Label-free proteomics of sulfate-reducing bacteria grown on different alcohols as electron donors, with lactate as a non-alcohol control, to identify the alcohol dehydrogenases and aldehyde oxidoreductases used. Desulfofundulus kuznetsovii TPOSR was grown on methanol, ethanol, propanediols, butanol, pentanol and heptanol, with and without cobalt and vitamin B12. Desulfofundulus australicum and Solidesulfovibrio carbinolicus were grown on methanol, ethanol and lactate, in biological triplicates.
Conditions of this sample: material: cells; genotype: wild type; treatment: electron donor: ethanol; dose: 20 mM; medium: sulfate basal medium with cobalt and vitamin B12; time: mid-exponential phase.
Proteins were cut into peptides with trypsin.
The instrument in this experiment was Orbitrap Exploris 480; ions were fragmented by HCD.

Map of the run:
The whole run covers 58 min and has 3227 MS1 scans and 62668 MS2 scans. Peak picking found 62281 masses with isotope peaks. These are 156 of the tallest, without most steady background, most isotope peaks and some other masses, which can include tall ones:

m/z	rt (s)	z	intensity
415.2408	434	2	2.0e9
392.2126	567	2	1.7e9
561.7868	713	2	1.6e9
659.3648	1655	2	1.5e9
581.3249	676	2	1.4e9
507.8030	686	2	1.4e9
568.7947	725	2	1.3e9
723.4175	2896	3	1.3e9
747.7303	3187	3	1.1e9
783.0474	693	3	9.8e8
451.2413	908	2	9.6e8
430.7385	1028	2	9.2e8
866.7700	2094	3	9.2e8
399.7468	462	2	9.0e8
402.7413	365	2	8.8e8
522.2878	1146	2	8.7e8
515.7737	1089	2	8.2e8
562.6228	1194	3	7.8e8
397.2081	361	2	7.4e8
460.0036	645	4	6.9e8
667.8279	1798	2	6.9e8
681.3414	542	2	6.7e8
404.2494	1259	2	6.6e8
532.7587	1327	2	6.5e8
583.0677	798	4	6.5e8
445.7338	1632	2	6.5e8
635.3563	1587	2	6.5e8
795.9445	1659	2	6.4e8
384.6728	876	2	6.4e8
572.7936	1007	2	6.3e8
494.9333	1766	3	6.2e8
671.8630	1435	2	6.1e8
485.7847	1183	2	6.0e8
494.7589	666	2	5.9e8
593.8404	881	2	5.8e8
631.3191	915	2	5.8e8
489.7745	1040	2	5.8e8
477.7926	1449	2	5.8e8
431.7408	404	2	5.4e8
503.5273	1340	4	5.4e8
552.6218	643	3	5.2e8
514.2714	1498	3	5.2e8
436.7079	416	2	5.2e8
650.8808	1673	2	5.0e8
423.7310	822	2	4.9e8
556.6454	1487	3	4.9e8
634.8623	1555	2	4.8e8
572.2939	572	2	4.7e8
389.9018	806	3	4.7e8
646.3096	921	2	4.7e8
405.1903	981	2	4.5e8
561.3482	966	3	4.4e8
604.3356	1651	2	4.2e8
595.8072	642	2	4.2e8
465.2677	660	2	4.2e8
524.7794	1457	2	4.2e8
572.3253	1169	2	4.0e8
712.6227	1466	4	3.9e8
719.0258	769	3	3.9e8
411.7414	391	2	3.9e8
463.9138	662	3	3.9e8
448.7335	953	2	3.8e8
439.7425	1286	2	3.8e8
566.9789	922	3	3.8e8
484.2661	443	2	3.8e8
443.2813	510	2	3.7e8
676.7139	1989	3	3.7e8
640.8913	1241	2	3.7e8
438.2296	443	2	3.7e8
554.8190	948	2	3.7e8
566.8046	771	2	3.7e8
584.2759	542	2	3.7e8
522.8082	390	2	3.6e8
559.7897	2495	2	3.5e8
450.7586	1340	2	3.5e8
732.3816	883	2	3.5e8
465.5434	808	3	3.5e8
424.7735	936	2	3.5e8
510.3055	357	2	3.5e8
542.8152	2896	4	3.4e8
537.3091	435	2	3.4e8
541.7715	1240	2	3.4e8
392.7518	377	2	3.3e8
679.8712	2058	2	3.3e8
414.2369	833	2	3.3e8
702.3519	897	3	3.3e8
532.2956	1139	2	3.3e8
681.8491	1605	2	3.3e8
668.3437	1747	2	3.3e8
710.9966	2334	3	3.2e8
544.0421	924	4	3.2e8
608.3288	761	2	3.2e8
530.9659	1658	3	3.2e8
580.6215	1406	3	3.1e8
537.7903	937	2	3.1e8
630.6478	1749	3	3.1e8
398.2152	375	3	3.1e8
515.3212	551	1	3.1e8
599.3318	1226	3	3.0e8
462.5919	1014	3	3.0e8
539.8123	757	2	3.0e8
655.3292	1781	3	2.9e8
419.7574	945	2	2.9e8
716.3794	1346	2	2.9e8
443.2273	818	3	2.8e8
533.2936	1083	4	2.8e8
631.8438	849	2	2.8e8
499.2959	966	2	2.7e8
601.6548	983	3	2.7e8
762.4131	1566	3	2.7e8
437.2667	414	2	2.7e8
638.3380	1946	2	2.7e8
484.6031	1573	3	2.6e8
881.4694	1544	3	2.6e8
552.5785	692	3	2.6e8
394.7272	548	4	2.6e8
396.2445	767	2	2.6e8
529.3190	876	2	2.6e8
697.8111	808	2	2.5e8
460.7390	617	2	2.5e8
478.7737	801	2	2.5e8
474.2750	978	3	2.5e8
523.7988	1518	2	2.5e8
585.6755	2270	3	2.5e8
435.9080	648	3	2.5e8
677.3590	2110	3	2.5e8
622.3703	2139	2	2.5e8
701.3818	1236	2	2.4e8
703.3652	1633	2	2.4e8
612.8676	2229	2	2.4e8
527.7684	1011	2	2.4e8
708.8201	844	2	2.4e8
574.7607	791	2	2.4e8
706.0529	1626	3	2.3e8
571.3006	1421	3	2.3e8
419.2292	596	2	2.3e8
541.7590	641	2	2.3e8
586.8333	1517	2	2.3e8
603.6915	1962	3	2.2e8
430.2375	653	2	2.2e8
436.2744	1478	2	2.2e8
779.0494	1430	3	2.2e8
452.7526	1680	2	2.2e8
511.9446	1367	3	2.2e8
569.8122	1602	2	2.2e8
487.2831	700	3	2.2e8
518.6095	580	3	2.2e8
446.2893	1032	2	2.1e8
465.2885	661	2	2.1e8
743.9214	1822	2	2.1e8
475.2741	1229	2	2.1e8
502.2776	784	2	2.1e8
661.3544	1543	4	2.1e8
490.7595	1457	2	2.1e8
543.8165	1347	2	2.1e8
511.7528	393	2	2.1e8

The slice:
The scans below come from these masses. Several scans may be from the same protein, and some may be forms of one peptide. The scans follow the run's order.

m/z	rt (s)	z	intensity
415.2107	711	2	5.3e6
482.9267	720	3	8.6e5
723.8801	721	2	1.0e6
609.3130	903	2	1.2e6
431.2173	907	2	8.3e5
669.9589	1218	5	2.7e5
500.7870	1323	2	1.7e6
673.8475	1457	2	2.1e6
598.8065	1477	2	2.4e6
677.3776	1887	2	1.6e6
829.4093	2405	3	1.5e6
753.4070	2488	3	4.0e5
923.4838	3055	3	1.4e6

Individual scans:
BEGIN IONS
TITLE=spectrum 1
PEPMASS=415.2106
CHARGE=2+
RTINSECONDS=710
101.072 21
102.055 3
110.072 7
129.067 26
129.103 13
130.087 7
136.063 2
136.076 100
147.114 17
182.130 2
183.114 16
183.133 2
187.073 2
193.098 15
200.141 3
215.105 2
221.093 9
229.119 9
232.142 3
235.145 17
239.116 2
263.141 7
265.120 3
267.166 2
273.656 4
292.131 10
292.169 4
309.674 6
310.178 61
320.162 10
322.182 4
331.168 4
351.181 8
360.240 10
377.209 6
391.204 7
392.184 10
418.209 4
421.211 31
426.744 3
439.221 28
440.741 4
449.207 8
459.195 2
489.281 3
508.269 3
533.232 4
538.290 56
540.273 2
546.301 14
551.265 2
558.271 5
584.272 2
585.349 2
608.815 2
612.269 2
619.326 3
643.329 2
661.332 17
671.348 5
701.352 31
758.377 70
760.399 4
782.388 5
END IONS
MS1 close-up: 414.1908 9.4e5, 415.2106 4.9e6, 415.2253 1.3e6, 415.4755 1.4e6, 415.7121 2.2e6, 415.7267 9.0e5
Annotated peaks: 101.072 = a2; 102.055 = E immonium; 129.067 = b2; 129.103 = y1-H2O; 130.087 = y1-NH3; 136.076 = Y immonium; 147.114 = y1; 193.098 = GY-CO internal; 221.093 = GY internal; 229.119 = VE internal; 235.145 = YV-CO internal; 263.141 = YV internal; 292.131 = b3; 292.169 = y2-H2O; 310.178 = y2; 320.162 = GYV internal; 351.181 = y5^2; 391.204 = b4; 392.184 = YVE internal; 421.211 = y3-H2O; 439.221 = y3; 449.207 = GYVE internal; 538.290 = y4; 701.352 = y5; 758.377 = y6
Best match: AGYVEYK
Probability: 0.99
From: TIGR03067 domain-containing protein (C3Y92_03975, A0A4P6HH48, Solidesulfovibrio carbinolicus)
Probably mixed in: QVLTHGYVVDGEGRK [z=4] - 360.240 = y3; 489.281 = y4; 546.301 = y5; 661.332 = y6; 760.399 = y7

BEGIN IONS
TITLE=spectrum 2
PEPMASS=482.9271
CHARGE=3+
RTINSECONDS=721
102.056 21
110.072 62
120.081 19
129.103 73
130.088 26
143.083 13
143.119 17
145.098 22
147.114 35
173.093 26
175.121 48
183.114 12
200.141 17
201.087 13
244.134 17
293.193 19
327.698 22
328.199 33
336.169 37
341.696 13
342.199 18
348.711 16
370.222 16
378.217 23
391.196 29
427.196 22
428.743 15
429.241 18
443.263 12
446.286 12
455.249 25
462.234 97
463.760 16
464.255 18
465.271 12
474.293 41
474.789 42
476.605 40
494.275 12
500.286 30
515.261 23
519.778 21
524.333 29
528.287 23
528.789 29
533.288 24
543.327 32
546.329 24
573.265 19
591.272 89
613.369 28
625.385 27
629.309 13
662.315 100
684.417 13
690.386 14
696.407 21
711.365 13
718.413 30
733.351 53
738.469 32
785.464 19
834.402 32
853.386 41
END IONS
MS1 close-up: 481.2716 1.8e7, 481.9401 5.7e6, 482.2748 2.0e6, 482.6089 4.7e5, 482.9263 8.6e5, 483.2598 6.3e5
Annotated peaks: 102.056 = E immonium; 175.121 = y1; 348.711 = b8-H2O^2; 391.196 = y3; 428.743 = b10^2; 443.263 = b5; 462.234 = y4; 500.286 = b6; 519.778 = b12-H2O^2; 528.789 = b12^2; 573.265 = y5-H2O; 591.272 = y5; 613.369 = b7; 662.315 = y6; 696.407 = b8-H2O; 733.351 = y7; 785.464 = b9; 834.402 = y8
Best match: TKGVGGITAAEATDR
Probability: 0.99
From: Multifunctional fusion protein (nuoD, A0A4P6I389, Solidesulfovibrio carbinolicus)

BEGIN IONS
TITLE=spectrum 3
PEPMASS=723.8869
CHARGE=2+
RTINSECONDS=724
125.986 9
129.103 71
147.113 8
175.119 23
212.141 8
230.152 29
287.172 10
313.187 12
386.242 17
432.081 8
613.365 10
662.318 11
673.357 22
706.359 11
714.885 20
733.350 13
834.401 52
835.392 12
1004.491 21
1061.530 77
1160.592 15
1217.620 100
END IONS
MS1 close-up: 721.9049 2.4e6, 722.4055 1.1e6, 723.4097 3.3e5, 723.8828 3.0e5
Same neutral mass as scan 2, at another charge and at about the same time. Recurring here: scan 2's b7, y1, y6, y7 and y8.
Annotated peaks: 175.119 = y1; 212.141 = b2-H2O; 230.152 = b2; 287.172 = b3; 386.242 = b4; 613.365 = b7; 662.318 = y6; 673.357 = y14^2; 714.885 = precursor-H2O^2; 733.350 = y7; 834.401 = y8; 1004.491 = y10; 1061.530 = y11; 1160.592 = y12; 1217.620 = y13
Best match: TKGVGGITAAEATDR
Probability: 0.99
From: Multifunctional fusion protein (nuoD, A0A4P6I389, Solidesulfovibrio carbinolicus)

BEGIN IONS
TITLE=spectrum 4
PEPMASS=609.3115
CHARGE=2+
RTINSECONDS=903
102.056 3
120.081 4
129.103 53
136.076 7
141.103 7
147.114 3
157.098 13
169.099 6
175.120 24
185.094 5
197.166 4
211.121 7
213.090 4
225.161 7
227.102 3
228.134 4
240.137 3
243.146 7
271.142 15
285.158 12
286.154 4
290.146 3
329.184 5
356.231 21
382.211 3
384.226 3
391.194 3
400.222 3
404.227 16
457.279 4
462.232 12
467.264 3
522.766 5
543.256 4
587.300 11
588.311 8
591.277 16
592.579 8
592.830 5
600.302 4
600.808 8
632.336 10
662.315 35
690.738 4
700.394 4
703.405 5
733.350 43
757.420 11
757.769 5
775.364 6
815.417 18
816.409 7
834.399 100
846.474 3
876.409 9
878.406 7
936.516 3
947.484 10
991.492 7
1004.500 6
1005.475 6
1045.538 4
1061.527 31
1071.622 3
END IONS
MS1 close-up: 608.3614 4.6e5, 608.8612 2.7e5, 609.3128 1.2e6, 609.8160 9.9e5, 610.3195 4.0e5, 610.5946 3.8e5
Against scan 3, this peptide measures about 229.15 Da lighter. Recurring here: that scan's y1, y6, y7, y8, y10 and y11.
Annotated peaks: 102.056 = E immonium; 129.103 = a2; 157.098 = b2; 175.120 = y1; 228.134 = GGI internal; 243.146 = a4; 271.142 = b4; 290.146 = y2; 329.184 = GGIT internal; 356.231 = a5; 384.226 = b5; 391.194 = y3; 462.232 = y4; 467.264 = b6-H2O; 591.277 = y5; 600.302 = precursor-H2O^2; 662.315 = y6; 733.350 = y7; 834.399 = y8; 947.484 = y9; 1004.500 = y10; 1061.527 = y11
Best match: GVGGITAAEATDR
Probability: 0.99
From: Multifunctional fusion protein (nuoD, A0A4P6I389, Solidesulfovibrio carbinolicus)

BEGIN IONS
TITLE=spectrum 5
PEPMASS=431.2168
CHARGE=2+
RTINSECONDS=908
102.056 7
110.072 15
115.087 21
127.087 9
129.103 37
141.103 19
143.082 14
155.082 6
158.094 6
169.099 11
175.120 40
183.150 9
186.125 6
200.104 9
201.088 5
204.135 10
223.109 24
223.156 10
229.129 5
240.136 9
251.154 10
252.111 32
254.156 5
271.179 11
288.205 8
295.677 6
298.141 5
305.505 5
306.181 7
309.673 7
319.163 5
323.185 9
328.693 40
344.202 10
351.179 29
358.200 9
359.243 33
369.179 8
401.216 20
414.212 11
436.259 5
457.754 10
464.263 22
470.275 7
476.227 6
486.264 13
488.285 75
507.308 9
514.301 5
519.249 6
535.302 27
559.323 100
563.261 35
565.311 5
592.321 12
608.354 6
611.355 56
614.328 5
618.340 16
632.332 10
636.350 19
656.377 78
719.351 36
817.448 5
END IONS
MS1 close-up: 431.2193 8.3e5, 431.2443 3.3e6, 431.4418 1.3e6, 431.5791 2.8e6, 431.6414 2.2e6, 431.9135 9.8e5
Annotated peaks: 115.087 = a2; 143.082 = b2; 158.094 = y1-NH3; 175.120 = y1; 200.104 = b3; 476.227 = y3; 563.261 = y4; 719.351 = y6
Best match: AAGVSWDR
Probability: 0.98
From: Multifunctional fusion protein (nuoD, A0A4P6I389, Solidesulfovibrio carbinolicus)
Probably mixed in: GGHVLATPAEAIR [z=3] - 252.111 = b3; 288.205 = y2; 351.179 = b4; 359.243 = y3; 464.263 = b5; 488.285 = y4; 535.302 = b6; 559.323 = y5; 636.350 = b7; 656.377 = y6

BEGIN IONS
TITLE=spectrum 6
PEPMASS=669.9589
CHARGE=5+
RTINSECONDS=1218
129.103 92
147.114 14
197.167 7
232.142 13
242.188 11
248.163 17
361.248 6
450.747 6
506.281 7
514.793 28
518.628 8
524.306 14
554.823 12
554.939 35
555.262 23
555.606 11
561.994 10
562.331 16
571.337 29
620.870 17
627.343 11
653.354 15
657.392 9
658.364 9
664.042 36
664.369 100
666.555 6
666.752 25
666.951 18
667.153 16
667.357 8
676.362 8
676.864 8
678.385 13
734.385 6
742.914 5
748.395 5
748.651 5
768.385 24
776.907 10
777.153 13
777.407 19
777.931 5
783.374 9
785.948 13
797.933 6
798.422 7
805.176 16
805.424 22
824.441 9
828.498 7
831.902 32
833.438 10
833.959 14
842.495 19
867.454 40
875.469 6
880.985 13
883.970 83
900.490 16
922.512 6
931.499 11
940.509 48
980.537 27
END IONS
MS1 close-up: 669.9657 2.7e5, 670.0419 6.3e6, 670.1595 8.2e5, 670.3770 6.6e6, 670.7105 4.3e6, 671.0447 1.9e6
Annotated peaks: 232.142 = y2; 242.188 = b2; 524.306 = b14^3; 554.939 = y16^3; 561.994 = b15^3; 562.331 = b15^3 iso1; 666.555 = precursor-NH3^5; 783.374 = y15^2; 785.948 = b14^2; 831.902 = y16^2; 842.495 = b15^2; 875.469 = b25^3
Best match: KIDAGERPTRPVLHLPGGSQGGREDYLVDGR
Probability: 0.60
From: Multifunctional fusion protein (nuoD, A0A4P6I389, Solidesulfovibrio carbinolicus), if the peptide is right

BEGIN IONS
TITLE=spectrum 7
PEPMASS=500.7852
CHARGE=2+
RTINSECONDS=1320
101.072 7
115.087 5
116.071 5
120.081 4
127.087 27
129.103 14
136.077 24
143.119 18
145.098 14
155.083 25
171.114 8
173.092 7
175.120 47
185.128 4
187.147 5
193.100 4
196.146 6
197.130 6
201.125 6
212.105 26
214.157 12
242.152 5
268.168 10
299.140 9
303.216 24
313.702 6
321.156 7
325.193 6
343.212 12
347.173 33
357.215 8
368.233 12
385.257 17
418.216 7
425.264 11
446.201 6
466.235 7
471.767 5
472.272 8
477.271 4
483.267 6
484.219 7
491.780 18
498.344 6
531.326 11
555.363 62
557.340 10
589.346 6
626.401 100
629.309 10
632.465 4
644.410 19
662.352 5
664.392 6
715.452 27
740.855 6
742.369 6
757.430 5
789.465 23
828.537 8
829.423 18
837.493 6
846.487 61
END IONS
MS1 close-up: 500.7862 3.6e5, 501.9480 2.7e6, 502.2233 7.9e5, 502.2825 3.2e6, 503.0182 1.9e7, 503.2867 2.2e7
Annotated peaks: 127.087 = a2; 136.077 = Y immonium; 143.119 = GI-CO internal; 155.083 = b2; 171.114 = GI internal; 175.120 = y1; 212.105 = b3; 242.152 = AGI internal; 268.168 = GIP internal; 313.702 = y6^2; 368.233 = y3-NH3; 385.257 = y3; 446.201 = b5; 472.272 = y9^2; 491.780 = precursor-H2O^2; 498.344 = y4; 555.363 = y5; 626.401 = y6; 789.465 = y7; 846.487 = y8
Best match: GPGYAGIPIR
Probability: 0.99
From: Multifunctional fusion protein (nuoD, A0A4P6I389, Solidesulfovibrio carbinolicus)

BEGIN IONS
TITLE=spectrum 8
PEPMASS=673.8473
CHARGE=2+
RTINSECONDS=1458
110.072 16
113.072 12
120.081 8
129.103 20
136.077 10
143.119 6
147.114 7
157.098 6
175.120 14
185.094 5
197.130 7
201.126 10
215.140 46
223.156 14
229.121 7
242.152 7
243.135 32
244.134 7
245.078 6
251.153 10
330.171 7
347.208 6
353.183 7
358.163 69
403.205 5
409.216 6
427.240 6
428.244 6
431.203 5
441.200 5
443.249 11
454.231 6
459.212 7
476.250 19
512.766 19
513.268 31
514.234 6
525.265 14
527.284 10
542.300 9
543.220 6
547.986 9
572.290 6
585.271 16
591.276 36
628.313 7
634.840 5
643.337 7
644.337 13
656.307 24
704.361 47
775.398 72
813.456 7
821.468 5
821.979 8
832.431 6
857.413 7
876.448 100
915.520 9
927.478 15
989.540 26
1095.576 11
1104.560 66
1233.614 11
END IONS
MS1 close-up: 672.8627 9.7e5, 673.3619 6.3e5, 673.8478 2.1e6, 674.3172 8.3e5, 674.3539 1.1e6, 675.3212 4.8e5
Annotated peaks: 175.120 = y1; 201.126 = DL-CO internal; 215.140 = a2; 229.121 = DL internal; 243.135 = b2; 245.078 = ED internal; 330.171 = a3; 347.208 = y3; 358.163 = b3; 459.212 = EDLT internal; 476.250 = y4; 572.290 = b5; 591.276 = y5; 643.337 = b6; 704.361 = y6; 775.398 = y7; 876.448 = y8; 989.540 = y9; 1104.560 = y10; 1233.614 = y11
Best match: LEDLTAIDETAR
Probability: 0.99
From: Multifunctional fusion protein (nuoD, A0A4P6I389, Solidesulfovibrio carbinolicus)

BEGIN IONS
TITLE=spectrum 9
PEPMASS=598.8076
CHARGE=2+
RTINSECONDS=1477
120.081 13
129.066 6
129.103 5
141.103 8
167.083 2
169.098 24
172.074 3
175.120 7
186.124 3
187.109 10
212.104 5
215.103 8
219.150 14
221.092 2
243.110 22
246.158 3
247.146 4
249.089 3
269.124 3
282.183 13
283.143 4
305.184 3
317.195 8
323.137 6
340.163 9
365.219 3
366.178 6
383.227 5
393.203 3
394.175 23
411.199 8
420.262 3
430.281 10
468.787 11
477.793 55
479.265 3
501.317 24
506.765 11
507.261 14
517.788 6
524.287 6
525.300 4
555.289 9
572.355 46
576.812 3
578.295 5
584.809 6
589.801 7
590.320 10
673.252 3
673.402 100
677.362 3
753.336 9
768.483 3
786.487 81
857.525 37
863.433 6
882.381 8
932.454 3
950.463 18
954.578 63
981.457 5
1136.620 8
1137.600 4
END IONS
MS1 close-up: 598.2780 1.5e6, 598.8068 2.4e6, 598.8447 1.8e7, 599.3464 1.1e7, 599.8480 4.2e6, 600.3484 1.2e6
Annotated peaks: 120.081 = F immonium; 129.103 = y1-H2O; 186.124 = y2-H2O; 187.109 = y2-NH3; 219.150 = a2; 247.146 = b2; 305.184 = y3; 578.295 = y5; 589.801 = precursor-H2O^2; 677.362 = y6; 863.433 = y8; 932.454 = y9-H2O; 950.463 = y9
Best match: VFSGEVSWTGK
Probability: 0.90
From: TIGR03067 domain-containing protein (C3Y92_03975, A0A4P6HH48, Solidesulfovibrio carbinolicus)
Probably mixed in: AGNPALTAALAAR [z=2] - 129.066 = b2; 175.120 = y1; 243.110 = b3; 246.158 = y2; 317.195 = y3; 340.163 = b4; 411.199 = b5; 430.281 = y4; 501.317 = y5; 524.287 = b6; 572.355 = y6; 673.402 = y7; 786.487 = y8; 857.525 = y9; 954.578 = y10

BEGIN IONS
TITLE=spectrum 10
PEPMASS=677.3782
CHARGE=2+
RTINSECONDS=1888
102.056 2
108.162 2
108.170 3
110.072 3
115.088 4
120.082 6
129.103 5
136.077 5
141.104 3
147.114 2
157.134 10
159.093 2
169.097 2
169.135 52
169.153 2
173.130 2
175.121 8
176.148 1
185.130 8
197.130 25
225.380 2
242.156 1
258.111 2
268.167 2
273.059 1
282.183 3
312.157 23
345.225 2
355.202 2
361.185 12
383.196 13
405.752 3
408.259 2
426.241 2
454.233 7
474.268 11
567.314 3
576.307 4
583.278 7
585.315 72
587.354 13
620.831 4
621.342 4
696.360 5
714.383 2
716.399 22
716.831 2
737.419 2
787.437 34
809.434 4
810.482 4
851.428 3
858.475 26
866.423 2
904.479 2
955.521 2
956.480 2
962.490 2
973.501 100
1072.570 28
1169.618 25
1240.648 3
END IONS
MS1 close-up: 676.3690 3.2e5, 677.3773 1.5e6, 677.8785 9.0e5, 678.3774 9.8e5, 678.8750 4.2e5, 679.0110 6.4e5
Annotated peaks: 102.056 = E immonium; 141.104 = AP-CO internal; 157.134 = a2; 169.097 = AP internal; 169.135 = PV-CO internal; 175.121 = y1; 185.130 = b2; 197.130 = PV internal; 258.111 = DAA internal; 268.167 = APV internal; 282.183 = b3; 312.157 = PVD internal; 361.185 = y3; 383.196 = APVD internal; 454.233 = PVDAA internal; 474.268 = y4; 567.314 = b6; 576.307 = y11-H2O^2; 583.278 = PVDAAE internal; 585.315 = y11^2; 587.354 = y5; 620.831 = y12^2; 716.399 = y6; 787.437 = y7; 858.475 = y8; 956.480 = y9-NH3; 973.501 = y9; 1072.570 = y10; 1169.618 = y11; 1240.648 = y12
Best match: LAPVDAAEILGER
Probability: 0.99
From: Multifunctional fusion protein (nuoD, A0A4P6I389, Solidesulfovibrio carbinolicus)

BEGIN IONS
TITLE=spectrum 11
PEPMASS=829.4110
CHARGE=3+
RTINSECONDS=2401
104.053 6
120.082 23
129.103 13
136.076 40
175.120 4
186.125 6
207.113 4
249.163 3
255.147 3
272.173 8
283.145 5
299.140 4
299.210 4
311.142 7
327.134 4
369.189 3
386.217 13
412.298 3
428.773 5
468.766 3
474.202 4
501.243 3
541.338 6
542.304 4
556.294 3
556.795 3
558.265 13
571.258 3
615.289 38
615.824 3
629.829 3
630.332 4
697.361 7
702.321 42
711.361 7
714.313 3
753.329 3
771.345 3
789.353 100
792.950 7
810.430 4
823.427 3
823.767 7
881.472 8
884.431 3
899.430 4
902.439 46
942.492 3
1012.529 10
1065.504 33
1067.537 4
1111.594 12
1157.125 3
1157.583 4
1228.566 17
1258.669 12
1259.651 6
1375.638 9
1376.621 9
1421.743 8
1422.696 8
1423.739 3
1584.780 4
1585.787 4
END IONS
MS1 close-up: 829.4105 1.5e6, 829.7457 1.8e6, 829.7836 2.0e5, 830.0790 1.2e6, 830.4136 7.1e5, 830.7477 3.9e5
Annotated peaks: 104.053 = M immonium; 120.082 = F immonium; 136.076 = Y immonium; 175.120 = y1; 186.125 = GK internal; 255.147 = y2-NH3; 272.173 = y2; 283.145 = FY-CO internal; 299.140 = y6-H2O^2; 299.210 = b3; 311.142 = FY internal; 327.134 = YY internal; 369.189 = y3-NH3; 386.217 = y3; 412.298 = b4; 474.202 = FYY internal; 501.243 = y4; 541.338 = b5; 556.294 = b11^2; 556.795 = b11^2 iso1; 558.265 = y5; 615.289 = y6; 629.829 = b12^2; 630.332 = b12^2 iso1; 702.321 = y7; 711.361 = b13^2; 771.345 = y8-H2O; 789.353 = y8; 810.430 = b8; 881.472 = b9; 884.431 = y9-H2O; 902.439 = y9; 1012.529 = b10; 1065.504 = y10; 1111.594 = b11; 1228.566 = y11; 1258.669 = b12; 1375.638 = y12; 1421.743 = b13; 1584.780 = b14; 1585.787 = b14 iso1
Best match: LGKLEGPDAMVFYYLSSGGDNPR
Probability: 0.99
From: TIGR03067 domain-containing protein (C3Y92_03975, A0A4P6HH48, Solidesulfovibrio carbinolicus)

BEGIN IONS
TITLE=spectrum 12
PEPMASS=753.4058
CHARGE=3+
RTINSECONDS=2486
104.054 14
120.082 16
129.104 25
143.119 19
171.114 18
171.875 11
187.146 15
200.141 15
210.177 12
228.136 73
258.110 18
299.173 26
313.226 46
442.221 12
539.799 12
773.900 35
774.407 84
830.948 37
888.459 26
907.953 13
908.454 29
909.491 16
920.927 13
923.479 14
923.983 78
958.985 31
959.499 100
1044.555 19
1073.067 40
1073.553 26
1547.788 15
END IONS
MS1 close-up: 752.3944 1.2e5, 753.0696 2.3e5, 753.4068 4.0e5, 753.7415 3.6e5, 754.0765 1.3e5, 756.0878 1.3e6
Annotated peaks: 120.082 = F immonium; 129.104 = y1-H2O; 143.119 = a2; 171.114 = b2; 200.141 = a3; 228.136 = b3; 258.110 = AAD internal; 299.173 = GGLA internal; 539.799 = y9^2; 774.407 = y13^2; 830.948 = y14^2; 888.459 = y15^2; 923.983 = y16^2; 959.499 = y17^2; 1044.555 = y19^2; 1073.067 = y20^2; 1547.788 = y13
Best match: LGGLAADLPEGWKEQ(deam)VEAFVK
Probability: 0.80
From: Multifunctional fusion protein (nuoD, A0A4P6I389, Solidesulfovibrio carbinolicus), if the peptide is right

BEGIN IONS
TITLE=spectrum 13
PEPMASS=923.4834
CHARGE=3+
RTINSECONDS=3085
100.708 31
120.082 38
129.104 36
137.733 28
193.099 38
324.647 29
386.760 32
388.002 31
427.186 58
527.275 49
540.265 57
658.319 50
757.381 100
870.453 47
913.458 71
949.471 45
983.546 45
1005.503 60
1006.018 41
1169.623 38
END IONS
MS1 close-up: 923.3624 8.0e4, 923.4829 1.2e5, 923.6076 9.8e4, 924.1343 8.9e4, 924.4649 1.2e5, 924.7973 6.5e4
Annotated peaks: no assignments
Best match: no confident match

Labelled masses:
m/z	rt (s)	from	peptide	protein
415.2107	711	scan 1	AGYVEYK	TIGR03067 domain-containing protein (A0A4P6HH48)
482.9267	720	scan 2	TKGVGGITAAEATDR	nuoD
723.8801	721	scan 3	TKGVGGITAAEATDR	nuoD
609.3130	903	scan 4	GVGGITAAEATDR	nuoD
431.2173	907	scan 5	AAGVSWDR	nuoD
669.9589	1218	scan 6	KIDAGERPTRPVLHLPGGSQGGREDYLVDGR (uncertain)	nuoD, if the peptide is right
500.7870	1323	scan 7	GPGYAGIPIR	nuoD
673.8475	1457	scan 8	LEDLTAIDETAR	nuoD
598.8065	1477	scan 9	VFSGEVSWTGK	TIGR03067 domain-containing protein (A0A4P6HH48)
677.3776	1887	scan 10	LAPVDAAEILGER	nuoD
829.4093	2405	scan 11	LGKLEGPDAMVFYYLSSGGDNPR	TIGR03067 domain-containing protein (A0A4P6HH48)
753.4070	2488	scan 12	LGGLAADLPEGWKEQ(deam)VEAFVK (uncertain)	nuoD, if the peptide is right
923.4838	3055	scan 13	not assigned	-

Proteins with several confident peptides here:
- Scans 1, 9 and 11: 3 peptides of TIGR03067 domain-containing protein (C3Y92_03975, A0A4P6HH48, Solidesulfovibrio carbinolicus). These scans cover residues 69-79 and 108-137 of its 141 residues.
- Scans 2, 3, 4, 5, 7, 8 and 10: 6 peptides of Multifunctional fusion protein (nuoD, A0A4P6I389, Solidesulfovibrio carbinolicus). These scans cover residues 183-192, 278-289, 392-404, 602-616 and 625-632 of its 793 residues. Scans 6 and 12 may belong here too.